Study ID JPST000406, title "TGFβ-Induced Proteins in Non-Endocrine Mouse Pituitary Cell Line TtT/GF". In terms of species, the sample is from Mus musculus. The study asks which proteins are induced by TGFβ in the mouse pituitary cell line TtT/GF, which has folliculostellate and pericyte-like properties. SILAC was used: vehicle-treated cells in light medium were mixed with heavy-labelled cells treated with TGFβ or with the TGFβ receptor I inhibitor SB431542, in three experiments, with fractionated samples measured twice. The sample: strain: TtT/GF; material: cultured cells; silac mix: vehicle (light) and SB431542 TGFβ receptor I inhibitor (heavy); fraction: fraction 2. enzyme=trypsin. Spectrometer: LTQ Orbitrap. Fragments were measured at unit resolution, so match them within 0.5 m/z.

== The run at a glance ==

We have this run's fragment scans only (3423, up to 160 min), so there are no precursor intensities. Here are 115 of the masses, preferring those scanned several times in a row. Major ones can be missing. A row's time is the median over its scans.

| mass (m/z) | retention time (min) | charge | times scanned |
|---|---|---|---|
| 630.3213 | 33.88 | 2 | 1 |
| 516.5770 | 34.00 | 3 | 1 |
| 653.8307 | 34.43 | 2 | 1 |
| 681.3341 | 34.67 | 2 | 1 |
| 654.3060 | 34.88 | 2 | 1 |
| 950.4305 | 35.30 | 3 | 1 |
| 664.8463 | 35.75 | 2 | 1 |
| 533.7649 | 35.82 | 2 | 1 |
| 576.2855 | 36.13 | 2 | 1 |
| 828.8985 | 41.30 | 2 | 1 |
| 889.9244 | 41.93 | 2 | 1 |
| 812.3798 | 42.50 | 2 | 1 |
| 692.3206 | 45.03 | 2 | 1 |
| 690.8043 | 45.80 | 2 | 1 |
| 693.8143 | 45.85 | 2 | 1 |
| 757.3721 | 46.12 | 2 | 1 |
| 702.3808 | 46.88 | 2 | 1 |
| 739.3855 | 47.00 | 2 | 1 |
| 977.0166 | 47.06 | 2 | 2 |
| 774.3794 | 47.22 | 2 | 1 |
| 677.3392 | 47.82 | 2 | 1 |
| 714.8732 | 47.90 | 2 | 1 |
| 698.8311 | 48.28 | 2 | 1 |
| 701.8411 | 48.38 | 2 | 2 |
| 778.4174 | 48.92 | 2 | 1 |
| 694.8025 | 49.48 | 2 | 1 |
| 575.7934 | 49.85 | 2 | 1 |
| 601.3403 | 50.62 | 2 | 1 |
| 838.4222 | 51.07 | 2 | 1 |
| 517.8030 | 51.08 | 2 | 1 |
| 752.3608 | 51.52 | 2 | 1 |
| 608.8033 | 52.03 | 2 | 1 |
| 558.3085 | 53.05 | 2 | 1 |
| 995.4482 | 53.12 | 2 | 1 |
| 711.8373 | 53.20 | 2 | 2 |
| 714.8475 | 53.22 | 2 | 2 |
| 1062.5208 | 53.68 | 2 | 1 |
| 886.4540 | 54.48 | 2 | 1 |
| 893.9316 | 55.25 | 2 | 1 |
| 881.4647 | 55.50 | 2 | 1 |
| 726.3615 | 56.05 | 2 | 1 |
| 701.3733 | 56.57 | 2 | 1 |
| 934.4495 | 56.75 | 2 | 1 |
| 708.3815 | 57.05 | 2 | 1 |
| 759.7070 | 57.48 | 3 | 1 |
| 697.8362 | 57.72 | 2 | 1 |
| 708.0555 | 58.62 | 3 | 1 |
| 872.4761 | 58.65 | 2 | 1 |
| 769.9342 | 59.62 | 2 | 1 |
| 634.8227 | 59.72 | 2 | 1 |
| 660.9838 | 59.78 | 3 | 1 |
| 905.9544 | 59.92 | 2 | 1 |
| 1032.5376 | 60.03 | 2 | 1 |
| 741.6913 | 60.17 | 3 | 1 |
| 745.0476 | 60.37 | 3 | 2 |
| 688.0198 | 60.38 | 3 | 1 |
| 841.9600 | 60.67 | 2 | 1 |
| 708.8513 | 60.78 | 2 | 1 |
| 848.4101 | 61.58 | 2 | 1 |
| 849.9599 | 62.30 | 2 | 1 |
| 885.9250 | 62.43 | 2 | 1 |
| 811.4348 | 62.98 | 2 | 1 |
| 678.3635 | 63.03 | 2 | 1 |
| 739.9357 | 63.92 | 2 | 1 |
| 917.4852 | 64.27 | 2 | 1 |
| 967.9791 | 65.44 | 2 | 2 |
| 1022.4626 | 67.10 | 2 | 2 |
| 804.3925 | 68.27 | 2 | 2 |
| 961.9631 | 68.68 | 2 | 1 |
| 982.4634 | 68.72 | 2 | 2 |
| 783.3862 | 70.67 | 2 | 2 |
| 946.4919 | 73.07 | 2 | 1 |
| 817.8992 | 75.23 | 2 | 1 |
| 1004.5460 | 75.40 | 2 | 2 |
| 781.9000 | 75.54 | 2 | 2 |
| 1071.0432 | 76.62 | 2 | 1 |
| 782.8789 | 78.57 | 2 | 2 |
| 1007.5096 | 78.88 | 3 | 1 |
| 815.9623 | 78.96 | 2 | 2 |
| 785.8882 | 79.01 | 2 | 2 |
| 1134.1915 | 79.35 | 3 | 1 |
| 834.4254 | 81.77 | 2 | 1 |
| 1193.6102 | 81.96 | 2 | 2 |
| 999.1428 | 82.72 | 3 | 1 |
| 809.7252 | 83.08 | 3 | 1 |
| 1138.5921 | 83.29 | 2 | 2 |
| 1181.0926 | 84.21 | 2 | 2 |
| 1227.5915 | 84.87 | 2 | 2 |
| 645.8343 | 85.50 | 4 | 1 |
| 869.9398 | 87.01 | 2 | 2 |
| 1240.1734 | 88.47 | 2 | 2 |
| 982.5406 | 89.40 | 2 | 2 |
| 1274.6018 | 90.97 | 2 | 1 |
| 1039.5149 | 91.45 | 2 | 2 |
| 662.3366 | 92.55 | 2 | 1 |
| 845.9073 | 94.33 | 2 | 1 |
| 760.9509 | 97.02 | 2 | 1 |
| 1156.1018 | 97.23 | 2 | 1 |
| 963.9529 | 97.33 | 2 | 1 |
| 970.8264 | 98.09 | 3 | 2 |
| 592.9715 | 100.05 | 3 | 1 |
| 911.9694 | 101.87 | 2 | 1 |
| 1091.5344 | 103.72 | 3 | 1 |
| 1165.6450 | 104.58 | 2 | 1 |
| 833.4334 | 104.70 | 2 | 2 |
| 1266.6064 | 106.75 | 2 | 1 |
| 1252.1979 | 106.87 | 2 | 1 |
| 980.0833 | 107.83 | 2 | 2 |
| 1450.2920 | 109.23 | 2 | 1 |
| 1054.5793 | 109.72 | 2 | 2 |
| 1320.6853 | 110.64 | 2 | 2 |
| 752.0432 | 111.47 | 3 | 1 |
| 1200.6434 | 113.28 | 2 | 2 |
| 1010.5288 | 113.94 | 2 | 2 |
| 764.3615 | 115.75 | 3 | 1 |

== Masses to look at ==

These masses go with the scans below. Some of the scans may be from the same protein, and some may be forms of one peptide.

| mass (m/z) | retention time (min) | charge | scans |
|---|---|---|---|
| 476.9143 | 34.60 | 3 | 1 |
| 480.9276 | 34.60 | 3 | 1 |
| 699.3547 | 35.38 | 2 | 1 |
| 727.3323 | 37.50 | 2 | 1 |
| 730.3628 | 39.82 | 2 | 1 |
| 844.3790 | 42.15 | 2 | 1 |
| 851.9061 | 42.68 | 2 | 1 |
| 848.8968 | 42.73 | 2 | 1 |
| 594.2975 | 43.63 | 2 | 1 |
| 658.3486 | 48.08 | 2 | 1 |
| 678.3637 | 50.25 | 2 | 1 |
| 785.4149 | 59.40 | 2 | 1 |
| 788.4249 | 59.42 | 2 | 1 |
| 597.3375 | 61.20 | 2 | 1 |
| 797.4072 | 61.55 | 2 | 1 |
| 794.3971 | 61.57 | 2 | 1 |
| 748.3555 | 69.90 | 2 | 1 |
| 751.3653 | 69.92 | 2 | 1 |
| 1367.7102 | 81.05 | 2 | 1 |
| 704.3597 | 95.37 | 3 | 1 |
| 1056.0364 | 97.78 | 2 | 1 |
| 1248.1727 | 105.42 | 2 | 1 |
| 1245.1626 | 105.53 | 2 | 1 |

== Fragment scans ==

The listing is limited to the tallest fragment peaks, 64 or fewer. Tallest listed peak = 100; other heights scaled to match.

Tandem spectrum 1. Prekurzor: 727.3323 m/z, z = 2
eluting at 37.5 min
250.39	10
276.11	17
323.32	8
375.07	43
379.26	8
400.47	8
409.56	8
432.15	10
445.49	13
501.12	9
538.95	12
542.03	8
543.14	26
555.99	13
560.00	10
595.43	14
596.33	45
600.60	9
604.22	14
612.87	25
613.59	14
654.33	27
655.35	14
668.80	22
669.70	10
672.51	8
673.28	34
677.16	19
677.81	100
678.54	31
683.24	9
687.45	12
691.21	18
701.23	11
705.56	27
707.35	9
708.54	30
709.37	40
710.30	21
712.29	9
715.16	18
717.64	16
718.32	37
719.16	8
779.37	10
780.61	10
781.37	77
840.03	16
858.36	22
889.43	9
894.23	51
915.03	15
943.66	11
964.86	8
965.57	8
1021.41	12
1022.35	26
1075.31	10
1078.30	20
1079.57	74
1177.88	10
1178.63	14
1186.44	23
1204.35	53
Possible identities:
- C[+57.0215]DVGGALGQGC[+57.0215]EPK[+6.0201] - 0.99
Marked peaks: y(2) +PK[+6.0201] = 250.39 | y(3) +E = 379.26 | y(5) +GC[+57.0215] = 596.33 | y(7) +GQ = 781.37 | y(8) +L = 894.23 | y(9) +A = 965.57 | y(10) +G = 1022.35 | y(11) +G = 1079.57 | y(12) +V = 1178.63 | b(2) +C[+57.0215]D = 276.11 | b(3) +V = 375.07 | b(4) +G = 432.15 | b(6) +GA = 560.00 | b(7) +L = 673.28 | b(9) +GQ = 858.36 | b(11) +GC[+57.0215] = 1075.31 | b(12) +E = 1204.35 | y(6)-NH3 = 707.35 | b(8)-H2O = 712.29 | b(12)-H2O = 1186.44 | prec-H2O++ = 718.32

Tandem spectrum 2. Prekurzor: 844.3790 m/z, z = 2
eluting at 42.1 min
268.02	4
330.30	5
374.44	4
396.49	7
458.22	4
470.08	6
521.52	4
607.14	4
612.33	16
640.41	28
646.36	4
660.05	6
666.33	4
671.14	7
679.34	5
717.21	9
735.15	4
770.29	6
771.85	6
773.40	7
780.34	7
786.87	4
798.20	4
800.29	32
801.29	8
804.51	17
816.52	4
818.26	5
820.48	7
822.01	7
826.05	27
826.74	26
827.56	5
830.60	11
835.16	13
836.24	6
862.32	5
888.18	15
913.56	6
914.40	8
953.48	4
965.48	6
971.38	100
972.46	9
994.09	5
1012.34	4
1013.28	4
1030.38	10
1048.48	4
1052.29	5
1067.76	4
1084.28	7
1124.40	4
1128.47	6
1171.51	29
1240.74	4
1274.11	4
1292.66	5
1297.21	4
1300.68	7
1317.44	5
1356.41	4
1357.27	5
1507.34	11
Possible identities:
- AGSDGESIGNC[+57.0215]PFSQR[+6.0201] - 0.99
Marked peaks: y(5) = 640.41 | y(6) +C[+57.0215] = 800.29 | y(7) +N = 914.40 | y(8) +G = 971.38 | y(10) +SI = 1171.51 | y(11) +E = 1300.68 | y(12)++ +G = 679.34 | y(14)++ +SD = 780.34 | b(8) = 717.21 | b(10) +GN = 888.18 | b(11) +C[+57.0215] = 1048.48 | b(15) = 1507.34 | y(8)-H2O = 953.48 | b(11)-H2O = 1030.38 | b(12)-NH3 = 1128.47 | prec-H2O++ = 835.16 | y(6) isotope = 801.29 | y(8) isotope = 972.46

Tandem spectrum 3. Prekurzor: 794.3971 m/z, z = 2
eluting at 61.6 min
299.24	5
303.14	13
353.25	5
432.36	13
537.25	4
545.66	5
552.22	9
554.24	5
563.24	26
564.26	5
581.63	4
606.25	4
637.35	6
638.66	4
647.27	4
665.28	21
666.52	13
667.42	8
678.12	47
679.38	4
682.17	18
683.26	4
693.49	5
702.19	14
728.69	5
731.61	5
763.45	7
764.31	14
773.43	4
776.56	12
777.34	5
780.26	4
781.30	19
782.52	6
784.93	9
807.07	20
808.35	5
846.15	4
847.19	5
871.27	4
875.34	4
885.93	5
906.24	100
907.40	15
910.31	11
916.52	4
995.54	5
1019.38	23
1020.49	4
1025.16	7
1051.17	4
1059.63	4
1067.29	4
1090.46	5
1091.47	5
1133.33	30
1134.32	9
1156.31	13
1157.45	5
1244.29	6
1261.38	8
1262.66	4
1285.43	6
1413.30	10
Possible identities:
- ALAAQNIVEDMEQR - 0.99
Marked peaks: y(2) +QR = 303.14 | y(4) +ME = 563.24 | y(5) +D = 678.12 | y(6) +E = 807.07 | y(7) +V = 906.24 | y(8) +I = 1019.38 | y(9) +N = 1133.33 | y(10) +Q = 1261.38 | y(12)++ +AA = 702.19 | b(7) = 682.17 | b(8) +V = 781.30 | b(9) +E = 910.31 | b(10) +D = 1025.16 | b(11) +M = 1156.31 | b(12) +E = 1285.43 | b(13) +Q = 1413.30 | y(10)-NH3 = 1244.29 | b(6)-NH3 = 552.22 | b(7)-NH3 = 665.28 | b(8)-NH3 = 764.31 | y(4) isotope = 564.26 | b(7) isotope = 683.26 | y(7) isotope = 907.40 | y(8) isotope = 1020.49 | y(9) isotope = 1134.32 | b(11) isotope = 1157.45

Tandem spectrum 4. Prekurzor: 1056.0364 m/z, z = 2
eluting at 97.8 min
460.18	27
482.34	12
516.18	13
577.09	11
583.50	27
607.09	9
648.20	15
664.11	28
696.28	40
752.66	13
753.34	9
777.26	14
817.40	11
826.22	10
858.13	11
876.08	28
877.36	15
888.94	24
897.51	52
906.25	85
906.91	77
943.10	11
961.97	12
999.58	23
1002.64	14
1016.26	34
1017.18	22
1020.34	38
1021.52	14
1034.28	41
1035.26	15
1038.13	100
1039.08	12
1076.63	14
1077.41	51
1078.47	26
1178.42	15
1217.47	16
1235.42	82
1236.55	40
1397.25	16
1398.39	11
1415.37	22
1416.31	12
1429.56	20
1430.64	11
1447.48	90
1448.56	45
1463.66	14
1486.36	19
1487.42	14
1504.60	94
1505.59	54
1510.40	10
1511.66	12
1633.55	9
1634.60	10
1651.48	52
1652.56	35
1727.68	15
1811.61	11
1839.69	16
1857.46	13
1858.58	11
Possible identities:
- IWC[+57.0215]FGPDGTGPNILTDITK[+6.0201] - 0.99
Marked peaks: y(4) = 482.34 | y(6) +LT = 696.28 | y(9) +PNI = 1020.34 | y(10) +G = 1077.41 | y(11) +T = 1178.42 | y(12) +G = 1235.42 | y(14) +PD = 1447.48 | y(15) +G = 1504.60 | y(15)++ = 752.66 | y(16) +F = 1651.48 | y(16)++ = 826.22 | y(17) +C[+57.0215] = 1811.61 | y(17)++ = 906.25 | y(18)++ +W = 999.58 | b(3) +IWC[+57.0215] = 460.18 | b(4) +F = 607.09 | b(5) +G = 664.11 | b(7) +PD = 876.08 | b(9) +GT = 1034.28 | b(13) = 1415.37 | y(12)-H2O = 1217.47 | y(14)-H2O = 1429.56 | y(16)-NH3 = 1634.60 | y(16)-H2O++ = 817.40 | b(7)-H2O = 858.13 | b(9)-H2O = 1016.26 | b(14)-H2O = 1510.40 | b(16)-NH3 = 1727.68 | b(17)-H2O = 1839.69 | b(9)-H2O isotope = 1017.18 | y(9) isotope = 1021.52 | b(9) isotope = 1035.26 | y(10) isotope = 1078.47 | y(12) isotope = 1236.55 | b(13) isotope = 1416.31 | y(14)-H2O isotope = 1430.64 | y(14) isotope = 1448.56 | y(15) isotope = 1505.59 | y(16) isotope = 1652.56

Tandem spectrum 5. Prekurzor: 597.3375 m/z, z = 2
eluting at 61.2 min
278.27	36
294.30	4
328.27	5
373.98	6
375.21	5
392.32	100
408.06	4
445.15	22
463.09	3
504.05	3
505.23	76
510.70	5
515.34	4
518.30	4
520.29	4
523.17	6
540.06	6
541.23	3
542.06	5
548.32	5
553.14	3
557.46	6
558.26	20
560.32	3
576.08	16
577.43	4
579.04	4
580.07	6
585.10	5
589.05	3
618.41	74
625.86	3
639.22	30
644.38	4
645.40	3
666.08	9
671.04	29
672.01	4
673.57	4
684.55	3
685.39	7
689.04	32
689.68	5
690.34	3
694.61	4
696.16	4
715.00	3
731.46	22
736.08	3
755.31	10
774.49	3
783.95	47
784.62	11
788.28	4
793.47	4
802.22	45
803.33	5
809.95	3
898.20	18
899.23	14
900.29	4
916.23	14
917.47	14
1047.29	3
Possible identities:
- DFSILLNLMK - 0.98
Marked peaks: y(2) +MK = 278.27 | y(4) +NL = 505.23 | y(5) +L = 618.41 | y(6) +L = 731.46 | b(4) = 463.09 | b(5) +L = 576.08 | b(8) +LNL = 916.23 | b(4)-H2O = 445.15 | b(5)-H2O = 558.26

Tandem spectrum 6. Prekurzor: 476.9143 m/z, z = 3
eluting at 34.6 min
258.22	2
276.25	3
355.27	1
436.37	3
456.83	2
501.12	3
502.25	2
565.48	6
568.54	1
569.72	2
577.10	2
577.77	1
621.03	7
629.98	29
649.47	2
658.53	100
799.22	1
Possible identities:
- IGEEEIQKPEEK - 0.99
Marked peaks: y(2) +EK = 276.25 | y(7)++ = 436.37 | y(8)++ +E = 501.12 | y(9)++ +E = 565.48 | y(10)++ +E = 629.98 | y(11)++ +G = 658.53 | y(2)-H2O = 258.22 | y(10)-H2O++ = 621.03

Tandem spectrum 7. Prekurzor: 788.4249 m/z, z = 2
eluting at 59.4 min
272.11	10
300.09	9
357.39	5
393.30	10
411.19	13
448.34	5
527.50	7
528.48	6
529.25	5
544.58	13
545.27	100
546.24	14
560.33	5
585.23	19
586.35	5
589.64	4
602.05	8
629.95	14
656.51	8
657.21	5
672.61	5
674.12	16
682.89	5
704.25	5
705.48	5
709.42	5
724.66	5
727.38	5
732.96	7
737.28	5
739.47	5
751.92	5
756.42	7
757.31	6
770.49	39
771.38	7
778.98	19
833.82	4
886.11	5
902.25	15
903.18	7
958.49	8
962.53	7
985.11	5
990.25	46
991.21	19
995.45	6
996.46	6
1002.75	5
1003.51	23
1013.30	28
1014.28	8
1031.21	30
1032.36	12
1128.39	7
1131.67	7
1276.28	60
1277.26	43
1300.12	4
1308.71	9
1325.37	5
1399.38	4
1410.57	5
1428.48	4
Possible identities:
- WIGSETDLEPPVVK[+6.0201] - 0.99
Marked peaks: y(4) = 448.34 | y(5) +P = 545.27 | y(9) = 1003.51 | y(12) +GSE = 1276.28 | b(2) +WI = 300.09 | b(9) = 1031.21 | b(10) +P = 1128.39 | y(12)-H2O++ = 629.95 | b(9)-H2O = 1013.30 | a(2) = 272.11 | b(6) or y(6) = 674.12 | b(8) or y(8) = 902.25 | prec-H2O++ = 778.98 | y(5) isotope = 546.24 | b(9)-H2O isotope = 1014.28 | b(9) isotope = 1032.36 | y(12) isotope = 1277.26

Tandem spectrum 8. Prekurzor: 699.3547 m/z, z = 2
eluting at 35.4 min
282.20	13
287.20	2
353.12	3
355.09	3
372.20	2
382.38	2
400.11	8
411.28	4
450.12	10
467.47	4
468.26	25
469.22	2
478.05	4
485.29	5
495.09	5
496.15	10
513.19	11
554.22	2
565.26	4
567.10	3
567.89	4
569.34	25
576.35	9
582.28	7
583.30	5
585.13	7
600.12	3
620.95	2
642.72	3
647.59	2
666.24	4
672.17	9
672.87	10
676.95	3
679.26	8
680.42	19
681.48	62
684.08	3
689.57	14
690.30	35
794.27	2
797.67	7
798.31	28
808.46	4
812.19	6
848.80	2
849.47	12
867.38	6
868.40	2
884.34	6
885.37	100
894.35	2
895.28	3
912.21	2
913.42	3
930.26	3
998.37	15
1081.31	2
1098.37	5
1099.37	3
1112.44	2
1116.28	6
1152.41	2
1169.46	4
Possible identities:
- LDGNLSTQTGETR[+6.0201] - 0.99
Marked peaks: y(2) +TR[+6.0201] = 282.20 | y(3) +E = 411.28 | y(4) +G = 468.26 | y(5) +T = 569.34 | y(7) +TQ = 798.31 | y(8) +S = 885.37 | y(9) +L = 998.37 | y(10) +N = 1112.44 | y(11) +G = 1169.46 | y(12)++ +D = 642.72 | b(4) = 400.11 | b(5) +L = 513.19 | b(6) +S = 600.12 | b(9) +TQT = 930.26 | y(4)-H2O = 450.12 | y(6)-H2O = 679.26 | y(6)-NH3 = 680.42 | y(8)-H2O = 867.38 | y(11)-NH3 = 1152.41 | y(11)-H2O++ = 576.35 | b(5)-H2O = 495.09 | b(5)-NH3 = 496.15 | b(6)-H2O = 582.28 | b(8)-NH3 = 812.19 | b(9)-NH3 = 913.42 | b(11)-H2O = 1098.37 | a(4) = 372.20 | a(5) = 485.29 | prec-H2O++ = 690.30 | y(4) isotope = 469.22

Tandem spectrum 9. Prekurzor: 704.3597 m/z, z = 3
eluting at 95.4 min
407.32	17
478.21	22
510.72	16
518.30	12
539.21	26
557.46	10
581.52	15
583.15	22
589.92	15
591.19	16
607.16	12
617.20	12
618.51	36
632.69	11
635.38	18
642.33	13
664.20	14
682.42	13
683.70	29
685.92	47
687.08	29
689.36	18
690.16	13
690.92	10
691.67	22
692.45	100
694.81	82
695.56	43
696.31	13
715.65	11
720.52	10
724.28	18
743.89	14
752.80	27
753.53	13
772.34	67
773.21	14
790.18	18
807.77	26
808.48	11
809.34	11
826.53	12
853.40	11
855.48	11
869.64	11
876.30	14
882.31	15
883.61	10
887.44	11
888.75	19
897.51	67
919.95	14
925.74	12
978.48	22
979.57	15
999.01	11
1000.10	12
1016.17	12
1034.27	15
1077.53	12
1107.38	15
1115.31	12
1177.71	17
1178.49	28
The same neutral mass as scan 4, in a different charge state, but 2 min earlier. Shared peaks include scan 4's b(4), b(5), b(7), y(6), y(10) and y(16)++.
Possible identities:
- IWC[+57.0215]FGPDGTGPNILTDITK[+6.0201] - 0.99
Marked peaks: y(5) = 583.15 | y(6) +L = 696.31 | y(9)++ +PNI = 510.72 | y(10) +G = 1077.53 | y(11)++ +T = 589.92 | y(12)++ +G = 618.51 | y(16)++ = 826.53 | b(4) = 607.16 | b(5) +G = 664.20 | b(7) +PD = 876.30 | y(17)-H2O++ = 897.51

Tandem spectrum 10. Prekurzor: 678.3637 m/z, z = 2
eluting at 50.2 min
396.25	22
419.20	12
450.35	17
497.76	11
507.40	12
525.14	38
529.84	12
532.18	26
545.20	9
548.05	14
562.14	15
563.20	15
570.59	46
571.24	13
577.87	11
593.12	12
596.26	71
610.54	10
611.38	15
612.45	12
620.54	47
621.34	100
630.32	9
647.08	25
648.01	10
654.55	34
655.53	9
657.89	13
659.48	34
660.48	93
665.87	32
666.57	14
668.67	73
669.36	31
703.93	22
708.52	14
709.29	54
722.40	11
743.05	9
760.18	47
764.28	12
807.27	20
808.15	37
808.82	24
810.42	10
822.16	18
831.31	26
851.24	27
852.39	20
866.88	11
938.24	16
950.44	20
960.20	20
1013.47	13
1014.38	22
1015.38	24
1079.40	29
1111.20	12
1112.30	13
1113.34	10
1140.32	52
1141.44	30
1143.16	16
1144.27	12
Possible identities:
- LYEQILAENEK[+6.0201] - 0.99
Marked peaks: y(4) = 525.14 | y(5) +A = 596.26 | y(6) +L = 709.29 | y(8) +QI = 950.44 | y(9) +E = 1079.40 | b(6) = 760.18 | b(7) +A = 831.31 | prec-H2O++ = 669.36

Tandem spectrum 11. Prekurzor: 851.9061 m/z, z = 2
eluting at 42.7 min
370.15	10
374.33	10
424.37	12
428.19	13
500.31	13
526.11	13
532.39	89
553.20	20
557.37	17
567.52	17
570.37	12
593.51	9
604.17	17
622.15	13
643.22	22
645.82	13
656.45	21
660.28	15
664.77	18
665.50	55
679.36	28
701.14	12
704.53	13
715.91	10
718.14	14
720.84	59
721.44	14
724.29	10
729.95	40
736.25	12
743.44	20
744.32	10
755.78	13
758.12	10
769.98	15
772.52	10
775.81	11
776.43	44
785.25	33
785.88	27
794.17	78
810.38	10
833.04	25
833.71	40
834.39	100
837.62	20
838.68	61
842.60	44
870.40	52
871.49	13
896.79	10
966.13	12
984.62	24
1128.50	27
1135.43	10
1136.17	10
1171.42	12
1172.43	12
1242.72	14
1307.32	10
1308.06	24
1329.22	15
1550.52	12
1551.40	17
Possible identities:
- DEESGGGSNPLQHLEK[+6.0201] - 0.99
Marked peaks: y(4) = 532.39 | y(5) +Q = 660.28 | y(7) +PL = 870.40 | y(8) +N = 984.62 | y(10) +GS = 1128.50 | y(11)++ +G = 593.51 | y(12) +G = 1242.72 | y(13)++ +S = 665.50 | y(14)++ +E = 729.95 | y(15)++ +E = 794.17 | b(9) = 833.04 | b(12) +PLQ = 1171.42 | b(15) +HLE = 1550.52 | y(5)-NH3 = 643.22 | b(8)-H2O = 701.14 | a(7) = 604.17 | prec-H2O++ = 842.60 | y(7) isotope = 871.49

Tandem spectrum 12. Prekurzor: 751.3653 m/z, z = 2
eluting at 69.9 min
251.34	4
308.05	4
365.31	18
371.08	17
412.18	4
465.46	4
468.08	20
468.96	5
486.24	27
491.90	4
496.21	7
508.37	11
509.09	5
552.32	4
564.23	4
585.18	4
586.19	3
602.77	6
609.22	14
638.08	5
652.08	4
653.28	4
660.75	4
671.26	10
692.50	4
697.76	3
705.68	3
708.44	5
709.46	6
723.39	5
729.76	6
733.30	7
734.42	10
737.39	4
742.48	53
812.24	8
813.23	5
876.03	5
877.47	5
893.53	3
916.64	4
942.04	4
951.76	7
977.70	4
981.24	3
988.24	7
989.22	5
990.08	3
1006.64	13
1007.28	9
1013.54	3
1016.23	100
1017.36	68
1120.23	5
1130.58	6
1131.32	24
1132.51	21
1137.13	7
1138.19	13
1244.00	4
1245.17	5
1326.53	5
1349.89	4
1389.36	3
Possible identities:
- C[+57.0215]PLDPYFIMPDK[+6.0201] - 0.99
Marked peaks: y(3) +PDK[+6.0201] = 365.31 | y(4) +M = 496.21 | y(5) +I = 609.22 | y(8) +PYF = 1016.23 | y(9) +D = 1131.32 | y(11)++ +PL = 671.26 | b(3) +C[+57.0215]PL = 371.08 | b(4) +D = 486.24 | b(8) = 1006.64 | b(4)-H2O = 468.08 | b(8)-H2O = 988.24 | prec-H2O++ = 742.48 | b(4)-H2O isotope = 468.96 | b(8)-H2O isotope = 989.22 | y(8) isotope = 1017.36 | y(9) isotope = 1132.51

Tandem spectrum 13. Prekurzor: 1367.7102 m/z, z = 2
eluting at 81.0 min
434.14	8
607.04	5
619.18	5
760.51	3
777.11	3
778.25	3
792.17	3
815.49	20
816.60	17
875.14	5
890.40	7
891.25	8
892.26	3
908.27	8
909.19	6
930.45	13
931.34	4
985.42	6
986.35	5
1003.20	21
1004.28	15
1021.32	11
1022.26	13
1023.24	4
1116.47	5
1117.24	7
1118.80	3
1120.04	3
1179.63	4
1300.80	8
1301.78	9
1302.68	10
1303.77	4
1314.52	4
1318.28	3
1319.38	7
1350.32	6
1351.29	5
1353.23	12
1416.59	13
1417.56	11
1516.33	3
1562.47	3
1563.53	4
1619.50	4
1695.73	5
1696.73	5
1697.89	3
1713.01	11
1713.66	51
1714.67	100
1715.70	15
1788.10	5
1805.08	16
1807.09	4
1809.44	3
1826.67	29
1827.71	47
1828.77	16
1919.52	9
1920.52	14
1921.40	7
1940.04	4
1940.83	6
Possible identities:
- TEFTQGMILPTVNGESVDPVGQPALK[+6.0201] - 0.90
Marked peaks: y(4) = 434.14 | y(6) +GQ = 619.18 | y(8) +PV = 815.49 | y(9) +D = 930.45 | y(11) +SV = 1116.47 | y(13) +GE = 1302.68 | y(14) +N = 1416.59 | y(17) +PTV = 1713.66 | y(18) +L = 1826.67 | y(19) +I = 1940.04 | b(5) = 607.04 | b(8) +GMI = 908.27 | b(9) +L = 1021.32 | b(18) = 1919.52 | y(17)-H2O = 1695.73 | b(7)-H2O = 777.11 | b(7)-NH3 = 778.25 | b(8)-H2O = 890.40 | b(8)-NH3 = 891.25 | b(9)-H2O = 1003.20 | b(8)-NH3 isotope = 892.26 | b(8) isotope = 909.19 | y(9) isotope = 931.34 | y(13) isotope = 1303.77 | y(14) isotope = 1417.56

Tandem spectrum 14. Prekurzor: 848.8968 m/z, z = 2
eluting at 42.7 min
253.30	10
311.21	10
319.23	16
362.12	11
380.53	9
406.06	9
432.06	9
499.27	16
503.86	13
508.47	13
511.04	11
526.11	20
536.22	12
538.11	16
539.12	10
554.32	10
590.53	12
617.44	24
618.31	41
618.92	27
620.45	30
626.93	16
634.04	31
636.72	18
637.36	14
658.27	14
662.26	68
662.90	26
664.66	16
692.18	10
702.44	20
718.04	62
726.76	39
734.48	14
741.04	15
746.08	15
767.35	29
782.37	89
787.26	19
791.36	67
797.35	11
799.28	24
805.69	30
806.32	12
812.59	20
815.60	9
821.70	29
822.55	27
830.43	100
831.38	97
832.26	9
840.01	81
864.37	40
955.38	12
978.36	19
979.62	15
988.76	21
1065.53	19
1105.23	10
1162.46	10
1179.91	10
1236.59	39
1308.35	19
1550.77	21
Compared with scan 11, the neutral mass is about 6.02 Da lighter. The peaks in common include that scan's b(15). Moved by the same mass, divided by the ion's charge: that scan's y(4) to 526.11, y(7) to 864.37, y(8) to 978.36, y(11)++ to 590.53, y(12) to 1236.59.
Possible identities:
- DEESGGGSNPLQHLEK - 0.99
Marked peaks: y(4) = 526.11 | y(6) +LQ = 767.35 | y(7) +P = 864.37 | y(8) +N = 978.36 | y(9) +S = 1065.53 | y(11)++ +GG = 590.53 | y(12) +G = 1236.59 | y(12)++ = 618.92 | y(13)++ +S = 662.26 | y(14)++ +E = 726.76 | y(15)++ +E = 791.36 | b(13) = 1308.35 | b(15) +LE = 1550.77 | y(5)-NH3 = 637.36 | y(11)-NH3 = 1162.46 | prec-H2O++ = 840.01

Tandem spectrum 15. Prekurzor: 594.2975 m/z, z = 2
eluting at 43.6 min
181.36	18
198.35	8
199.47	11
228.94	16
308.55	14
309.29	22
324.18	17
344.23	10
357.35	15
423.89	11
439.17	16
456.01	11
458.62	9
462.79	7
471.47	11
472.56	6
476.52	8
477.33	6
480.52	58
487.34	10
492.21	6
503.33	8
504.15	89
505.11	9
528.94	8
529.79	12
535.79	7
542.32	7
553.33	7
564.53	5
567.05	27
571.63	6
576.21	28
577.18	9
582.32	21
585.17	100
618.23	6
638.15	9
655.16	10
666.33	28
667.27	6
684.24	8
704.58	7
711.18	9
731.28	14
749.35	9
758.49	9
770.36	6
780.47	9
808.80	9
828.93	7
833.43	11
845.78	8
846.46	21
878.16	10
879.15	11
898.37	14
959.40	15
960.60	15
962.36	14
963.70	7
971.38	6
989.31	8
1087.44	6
Possible identities:
- EVLDQVC[+57.0215]YR[+6.0201] - 0.99
Marked peaks: y(2) +YR[+6.0201] = 344.23 | y(3) +C[+57.0215] = 504.15 | y(5) +QV = 731.28 | y(6) +D = 846.46 | y(6)++ = 423.89 | y(7) +L = 959.40 | y(7)++ = 480.52 | y(8)++ +V = 529.79 | b(2) +EV = 228.94 | b(6) = 684.24 | b(3)-H2O = 324.18 | b(4)-H2O = 439.17 | b(6)-H2O = 666.33 | b(8)-H2O = 989.31 | y(3) isotope = 505.11

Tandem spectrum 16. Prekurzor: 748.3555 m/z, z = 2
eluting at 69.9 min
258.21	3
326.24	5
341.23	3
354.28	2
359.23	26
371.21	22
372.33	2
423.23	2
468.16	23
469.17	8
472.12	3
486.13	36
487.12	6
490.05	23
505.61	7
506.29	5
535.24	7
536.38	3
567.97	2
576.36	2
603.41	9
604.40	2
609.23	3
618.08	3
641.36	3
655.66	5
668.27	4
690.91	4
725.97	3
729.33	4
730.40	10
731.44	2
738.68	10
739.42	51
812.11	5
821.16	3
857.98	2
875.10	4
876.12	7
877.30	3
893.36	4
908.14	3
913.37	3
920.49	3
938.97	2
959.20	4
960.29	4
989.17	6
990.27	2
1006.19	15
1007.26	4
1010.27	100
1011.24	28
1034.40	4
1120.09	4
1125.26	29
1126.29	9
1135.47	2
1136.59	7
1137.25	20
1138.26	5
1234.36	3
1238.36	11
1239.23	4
Against scan 12, the neutral mass is about 6.02 Da lighter. The peaks in common include that scan's b(3), b(4) and b(8). Shifted by that mass: that scan's y(3) to 359.23, y(4) to 490.05, y(5) to 603.41, y(8) to 1010.27, y(9) to 1125.26.
Possible identities:
- C[+57.0215]PLDPYFIMPDK - 0.99
Marked peaks: y(3) +PDK = 359.23 | y(4) +M = 490.05 | y(5) +I = 603.41 | y(7) +YF = 913.37 | y(8) +P = 1010.27 | y(8)++ = 505.61 | y(9) +D = 1125.26 | y(10) +L = 1238.36 | y(11)++ +P = 668.27 | b(3) +C[+57.0215]PL = 371.21 | b(4) +D = 486.13 | b(7) +PYF = 893.36 | b(8) +I = 1006.19 | b(9) +M = 1137.25 | b(10) +P = 1234.36 | y(4)-H2O = 472.12 | b(4)-H2O = 468.16 | b(7)-H2O = 875.10 | prec-H2O++ = 739.42 | b(3) isotope = 372.33 | b(4)-H2O isotope = 469.17 | b(4) isotope = 487.12 | y(5) isotope = 604.40 | b(8) isotope = 1007.26 | y(8) isotope = 1011.24 | y(9) isotope = 1126.29 | b(9) isotope = 1138.26 | y(10) isotope = 1239.23

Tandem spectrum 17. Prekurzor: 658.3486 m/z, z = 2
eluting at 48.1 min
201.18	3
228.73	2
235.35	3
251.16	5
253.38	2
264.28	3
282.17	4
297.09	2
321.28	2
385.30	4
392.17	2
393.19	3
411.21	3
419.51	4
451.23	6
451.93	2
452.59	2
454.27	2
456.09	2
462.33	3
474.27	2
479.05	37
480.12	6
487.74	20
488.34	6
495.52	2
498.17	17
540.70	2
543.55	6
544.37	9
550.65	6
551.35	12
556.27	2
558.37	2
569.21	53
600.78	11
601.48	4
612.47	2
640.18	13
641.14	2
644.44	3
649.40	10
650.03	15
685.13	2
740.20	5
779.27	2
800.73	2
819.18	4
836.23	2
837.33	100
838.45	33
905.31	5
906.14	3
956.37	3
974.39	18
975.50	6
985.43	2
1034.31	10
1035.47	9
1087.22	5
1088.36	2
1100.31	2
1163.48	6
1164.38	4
Possible identities:
- DLLHPSLEEEK[+6.0201] - 0.99
Marked peaks: y(2) +EK[+6.0201] = 282.17 | y(3) +E = 411.21 | y(6) +SLE = 740.20 | y(7) +P = 837.33 | y(8) +H = 974.39 | y(8)++ = 487.74 | y(9)++ +L = 544.37 | y(10)++ +L = 600.78 | b(4) = 479.05 | b(8) = 905.31 | b(9) +E = 1034.31 | b(10) +E = 1163.48 | y(3)-H2O = 393.19 | y(7)-H2O = 819.18 | y(8)-H2O = 956.37 | a(4) = 451.23 | prec-H2O++ = 649.40 | prec-NH3++ = 650.03 | b(4) isotope = 480.12 | y(7) isotope = 838.45 | b(8) isotope = 906.14 | y(8) isotope = 975.50 | b(10) isotope = 1164.38

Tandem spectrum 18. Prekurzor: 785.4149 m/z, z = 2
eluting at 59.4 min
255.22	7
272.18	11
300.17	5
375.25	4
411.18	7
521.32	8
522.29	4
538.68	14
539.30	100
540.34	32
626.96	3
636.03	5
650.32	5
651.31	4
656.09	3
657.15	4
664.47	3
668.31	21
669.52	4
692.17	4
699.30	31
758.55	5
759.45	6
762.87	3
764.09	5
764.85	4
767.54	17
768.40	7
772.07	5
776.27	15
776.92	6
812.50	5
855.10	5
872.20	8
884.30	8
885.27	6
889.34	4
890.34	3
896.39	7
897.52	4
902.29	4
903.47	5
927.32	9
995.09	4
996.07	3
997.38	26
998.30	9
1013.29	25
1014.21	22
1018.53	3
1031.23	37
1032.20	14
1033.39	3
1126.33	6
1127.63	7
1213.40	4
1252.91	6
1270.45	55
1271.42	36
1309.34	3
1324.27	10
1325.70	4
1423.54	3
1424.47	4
Against scan 7, this peptide measures about 6.02 Da lighter. Shared peaks include scan 7's b(2) and b(9). Shifted by that mass: that scan's y(5) to 539.30, y(9) to 997.38, y(12) to 1270.45.
Possible identities:
- WIGSETDLEPPVVK - 0.99
Marked peaks: y(5) = 539.30 | y(6) +E = 668.31 | y(8) +DL = 896.39 | y(9) +T = 997.38 | y(10) +E = 1126.33 | y(11) +S = 1213.40 | y(12) +G = 1270.45 | b(2) +WI = 300.17 | b(8) = 902.29 | b(9) +E = 1031.23 | b(12) +PPV = 1324.27 | b(13) +V = 1423.54 | y(5)-H2O = 521.32 | y(6)-H2O = 650.32 | b(6)-H2O = 656.09 | b(8)-H2O = 884.30 | b(9)-H2O = 1013.29 | a(2) = 272.18 | prec-H2O++ = 776.27 | y(5) isotope = 540.34 | b(8)-H2O isotope = 885.27 | y(8) isotope = 897.52 | y(9) isotope = 998.30 | b(9) isotope = 1032.20 | y(12) isotope = 1271.42

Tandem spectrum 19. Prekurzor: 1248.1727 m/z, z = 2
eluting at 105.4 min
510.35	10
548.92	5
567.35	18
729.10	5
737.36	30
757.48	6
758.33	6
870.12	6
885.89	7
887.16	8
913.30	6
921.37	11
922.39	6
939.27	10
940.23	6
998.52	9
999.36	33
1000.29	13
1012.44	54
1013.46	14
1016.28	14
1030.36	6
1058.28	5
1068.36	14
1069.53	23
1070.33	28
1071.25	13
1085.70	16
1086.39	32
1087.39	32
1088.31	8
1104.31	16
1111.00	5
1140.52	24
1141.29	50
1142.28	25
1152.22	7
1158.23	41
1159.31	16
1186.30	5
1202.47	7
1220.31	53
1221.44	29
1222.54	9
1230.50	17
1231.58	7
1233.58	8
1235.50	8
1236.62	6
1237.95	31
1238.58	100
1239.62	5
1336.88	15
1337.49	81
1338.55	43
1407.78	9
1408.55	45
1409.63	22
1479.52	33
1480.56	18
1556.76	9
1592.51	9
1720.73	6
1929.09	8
Possible identities:
- QEIFQEQLAAVPEFQGLGPLFK[+6.0201] - 0.99
Marked peaks: y(4) = 510.35 | y(5) +G = 567.35 | y(7) +GL = 737.36 | y(9) +FQ = 1012.44 | y(11) +PE = 1238.58 | y(12) +V = 1337.49 | y(13) +A = 1408.55 | y(14) +A = 1479.52 | y(15) +L = 1592.51 | y(16) +Q = 1720.73 | b(8) = 1016.28 | b(10) +AA = 1158.23 | b(6)-NH3 = 758.33 | b(8)-NH3 = 999.36 | b(9)-H2O = 1069.53 | b(9)-NH3 = 1070.33 | b(10)-H2O = 1140.52 | y(10) or b(10)-NH3 = 1141.29 | b(8)-NH3 isotope = 1000.29 | y(9) isotope = 1013.46 | b(9)-NH3 isotope = 1071.25 | b(10) isotope = 1159.31 | y(11) isotope = 1239.62 | y(12) isotope = 1338.55 | y(13) isotope = 1409.63 | y(14) isotope = 1480.56

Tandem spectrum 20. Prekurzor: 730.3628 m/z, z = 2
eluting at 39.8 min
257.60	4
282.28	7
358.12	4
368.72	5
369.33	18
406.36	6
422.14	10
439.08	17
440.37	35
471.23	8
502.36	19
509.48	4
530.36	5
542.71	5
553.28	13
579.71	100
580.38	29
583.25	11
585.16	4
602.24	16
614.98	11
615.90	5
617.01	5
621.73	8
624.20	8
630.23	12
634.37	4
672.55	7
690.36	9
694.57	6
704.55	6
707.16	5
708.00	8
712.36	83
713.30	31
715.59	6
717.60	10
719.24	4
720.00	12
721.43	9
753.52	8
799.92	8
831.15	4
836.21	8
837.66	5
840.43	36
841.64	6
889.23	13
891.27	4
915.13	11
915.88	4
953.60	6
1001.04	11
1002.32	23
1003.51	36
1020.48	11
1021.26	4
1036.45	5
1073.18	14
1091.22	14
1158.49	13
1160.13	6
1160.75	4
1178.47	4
Possible identities:
- EAQQYSEALASTR[+6.0201] - 0.99
Marked peaks: y(2) +TR[+6.0201] = 282.28 | y(3) +S = 369.33 | y(4) +A = 440.37 | y(5) +L = 553.28 | y(6) +A = 624.20 | y(7) +E = 753.52 | y(8) +S = 840.43 | y(9) +Y = 1003.51 | y(9)++ = 502.36 | y(11)++ +QQ = 630.23 | b(6) = 707.16 | b(7) +E = 836.21 | b(9) +AL = 1020.48 | b(11) +AS = 1178.47 | y(4)-H2O = 422.14 | b(4)-H2O = 439.08 | b(5)-H2O = 602.24 | b(6)-NH3 = 690.36 | b(8)-H2O = 889.23 | b(9)-H2O = 1002.32 | prec-H2O++ = 721.43

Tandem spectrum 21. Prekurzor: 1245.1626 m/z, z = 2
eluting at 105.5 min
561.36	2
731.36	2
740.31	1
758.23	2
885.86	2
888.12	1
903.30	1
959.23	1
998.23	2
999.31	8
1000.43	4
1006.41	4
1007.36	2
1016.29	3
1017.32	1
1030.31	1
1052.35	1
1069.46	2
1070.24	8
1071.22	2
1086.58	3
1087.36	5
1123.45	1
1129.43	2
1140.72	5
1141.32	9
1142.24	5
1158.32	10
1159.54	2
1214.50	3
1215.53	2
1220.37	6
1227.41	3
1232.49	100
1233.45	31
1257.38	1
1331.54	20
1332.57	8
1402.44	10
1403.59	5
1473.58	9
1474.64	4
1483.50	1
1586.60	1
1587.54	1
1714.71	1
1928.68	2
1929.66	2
Compared with scan 19, this peptide measures about 6.02 Da lighter. The peaks in common include scan 19's b(8) and b(10). Moved by the same mass: scan 19's y(5) to 561.36, y(7) to 731.36, y(9) to 1006.41, y(11) to 1232.49, y(12) to 1331.54.
Possible identities:
- QEIFQEQLAAVPEFQGLGPLFK - 0.90
Marked peaks: y(5) = 561.36 | y(7) +GL = 731.36 | y(9) +FQ = 1006.41 | y(11) +PE = 1232.49 | y(12) +V = 1331.54 | y(13) +A = 1402.44 | y(14) +A = 1473.58 | b(8) = 1016.29 | b(9) +A = 1087.36 | b(10) +A = 1158.32 | y(11)-H2O = 1214.50 | b(8)-H2O = 998.23 | b(8)-NH3 = 999.31 | b(9)-NH3 = 1070.24 | b(10)-NH3 = 1141.32 | b(8)-NH3 isotope = 1000.43 | y(9) isotope = 1007.36 | b(8) isotope = 1017.32 | b(9)-NH3 isotope = 1071.22 | b(10)-NH3 isotope = 1142.24 | y(11) isotope = 1233.45 | y(12) isotope = 1332.57 | y(13) isotope = 1403.59 | y(14) isotope = 1474.64

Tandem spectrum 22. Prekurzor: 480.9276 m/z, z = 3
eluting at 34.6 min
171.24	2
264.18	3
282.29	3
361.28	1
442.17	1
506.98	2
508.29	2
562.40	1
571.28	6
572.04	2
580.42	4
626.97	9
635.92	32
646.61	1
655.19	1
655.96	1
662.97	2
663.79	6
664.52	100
Possible identities:
- IGEEEIQK[+6.0201]PEEK[+6.0201] - 0.99
Marked peaks: y(10)++ = 635.92 | y(11)++ +G = 664.52 | b(10)++ = 580.42 | y(2)-H2O = 264.18 | y(10)-H2O++ = 626.97

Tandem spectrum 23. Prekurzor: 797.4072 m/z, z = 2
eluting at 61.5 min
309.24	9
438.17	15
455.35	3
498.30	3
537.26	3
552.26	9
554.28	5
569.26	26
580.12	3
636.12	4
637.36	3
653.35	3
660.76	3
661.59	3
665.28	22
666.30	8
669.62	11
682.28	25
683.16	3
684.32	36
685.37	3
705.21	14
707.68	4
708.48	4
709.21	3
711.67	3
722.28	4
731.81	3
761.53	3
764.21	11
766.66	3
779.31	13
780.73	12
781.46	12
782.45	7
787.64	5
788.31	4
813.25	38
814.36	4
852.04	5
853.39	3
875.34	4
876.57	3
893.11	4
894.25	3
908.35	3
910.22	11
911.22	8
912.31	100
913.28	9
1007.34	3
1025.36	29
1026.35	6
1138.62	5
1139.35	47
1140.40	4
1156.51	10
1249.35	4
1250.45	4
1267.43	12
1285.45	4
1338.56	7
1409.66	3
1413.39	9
Relative to scan 3, this peptide measures about 6.02 Da heavier. The peaks in common include scan 3's b(7), b(8), b(9), b(11), b(12) and b(13). Moved by the same mass: scan 3's y(5) to 684.32, y(6) to 813.25, y(7) to 912.31, y(9) to 1139.35, y(10) to 1267.43.
Possible identities:
- ALAAQNIVEDMEQR[+6.0201] - 0.99
Marked peaks: y(5) = 684.32 | y(6) +E = 813.25 | y(7) +V = 912.31 | y(9) +NI = 1139.35 | y(10) +Q = 1267.43 | y(11) +A = 1338.56 | y(11)++ = 669.62 | y(12) +A = 1409.66 | y(12)++ = 705.21 | b(5) = 455.35 | b(7) +NI = 682.28 | b(8) +V = 781.46 | b(9) +E = 910.22 | b(11) +DM = 1156.51 | b(12) +E = 1285.45 | b(13) +Q = 1413.39 | y(10)-H2O = 1249.35 | b(6)-NH3 = 552.26 | b(7)-NH3 = 665.28 | b(8)-NH3 = 764.21 | y(2) or b(4)-H2O = 309.24 | y(3) or b(5)-NH3 = 438.17 | b(6) or y(4) = 569.26 | y(8) or b(10) = 1025.36 | prec-H2O++ = 788.31 | b(7)-NH3 isotope = 666.30 | b(7) isotope = 683.16 | y(5) isotope = 685.37 | b(8) isotope = 782.45 | y(6) isotope = 814.36 | b(9) isotope = 911.22 | y(7) isotope = 913.28 | y(9) isotope = 1140.40

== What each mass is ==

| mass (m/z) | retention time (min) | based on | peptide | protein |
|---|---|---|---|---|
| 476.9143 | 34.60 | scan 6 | IGEEEIQKPEEK | Sf3a1 |
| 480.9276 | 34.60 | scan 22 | IGEEEIQK[+6.0201]PEEK[+6.0201] | Sf3a1 |
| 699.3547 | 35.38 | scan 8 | LDGNLSTQTGETR[+6.0201] | Tbcd |
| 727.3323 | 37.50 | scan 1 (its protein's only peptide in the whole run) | C[+57.0215]DVGGALGQGC[+57.0215]EPK[+6.0201] | Lama5 (rests on one peptide) |
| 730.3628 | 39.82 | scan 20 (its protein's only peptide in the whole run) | EAQQYSEALASTR[+6.0201] | Glipr2 (rests on one peptide) |
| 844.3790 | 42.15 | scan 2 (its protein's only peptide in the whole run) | AGSDGESIGNC[+57.0215]PFSQR[+6.0201] | Clic4 (rests on one peptide) |
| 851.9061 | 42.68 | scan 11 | DEESGGGSNPLQHLEK[+6.0201] | Copg1 |
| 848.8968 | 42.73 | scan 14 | DEESGGGSNPLQHLEK | Copg1 |
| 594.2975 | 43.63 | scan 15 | EVLDQVC[+57.0215]YR[+6.0201] | Sf3a1 |
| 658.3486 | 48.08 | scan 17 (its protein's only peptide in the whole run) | DLLHPSLEEEK[+6.0201] | Rps27l (rests on one peptide) |
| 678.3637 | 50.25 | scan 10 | LYEQILAENEK[+6.0201] | Ppp1r12a |
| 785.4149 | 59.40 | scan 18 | WIGSETDLEPPVVK | Ppp1r12a |
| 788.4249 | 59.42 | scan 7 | WIGSETDLEPPVVK[+6.0201] | Ppp1r12a |
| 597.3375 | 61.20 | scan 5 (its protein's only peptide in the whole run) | DFSILLNLMK | Fancd2 (rests on one peptide) |
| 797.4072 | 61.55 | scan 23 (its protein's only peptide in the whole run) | ALAAQNIVEDMEQR[+6.0201] | Uap1 (rests on one peptide) |
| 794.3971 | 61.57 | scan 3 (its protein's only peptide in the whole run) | ALAAQNIVEDMEQR | Uap1 (rests on one peptide) |
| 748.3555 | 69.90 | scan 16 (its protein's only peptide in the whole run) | C[+57.0215]PLDPYFIMPDK | Mcm5 (rests on one peptide) |
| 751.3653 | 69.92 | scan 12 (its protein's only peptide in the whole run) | C[+57.0215]PLDPYFIMPDK[+6.0201] | Mcm5 (rests on one peptide) |
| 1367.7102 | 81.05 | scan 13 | TEFTQGMILPTVNGESVDPVGQPALK[+6.0201] | Ahsa1 |
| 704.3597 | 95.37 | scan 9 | IWC[+57.0215]FGPDGTGPNILTDITK[+6.0201] | Eef2 |
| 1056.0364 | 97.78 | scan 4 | IWC[+57.0215]FGPDGTGPNILTDITK[+6.0201] | Eef2 |
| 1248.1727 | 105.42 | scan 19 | QEIFQEQLAAVPEFQGLGPLFK[+6.0201] | Copg1 |
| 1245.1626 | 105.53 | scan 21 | QEIFQEQLAAVPEFQGLGPLFK | Copg1 |

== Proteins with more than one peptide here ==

- Scans 6, 15 and 22: 2 peptides of Splicing factor 3A subunit 1 (Sf3a1, Q8K4Z5). These scans cover residues 238-246 and 486-497 of its 791 residues.
- Scans 7, 10 and 18: 2 peptides of Protein phosphatase 1 regulatory subunit 12A (Ppp1r12a, Q9DBR7). These scans cover residues 17-30 and 934-944 of its 1029 residues.
- Scans 11, 14, 19 and 21: 2 peptides of Coatomer subunit gamma-1 (Copg1, Q9QZE5). These scans cover residues 9-24 and 610-631 of its 874 residues.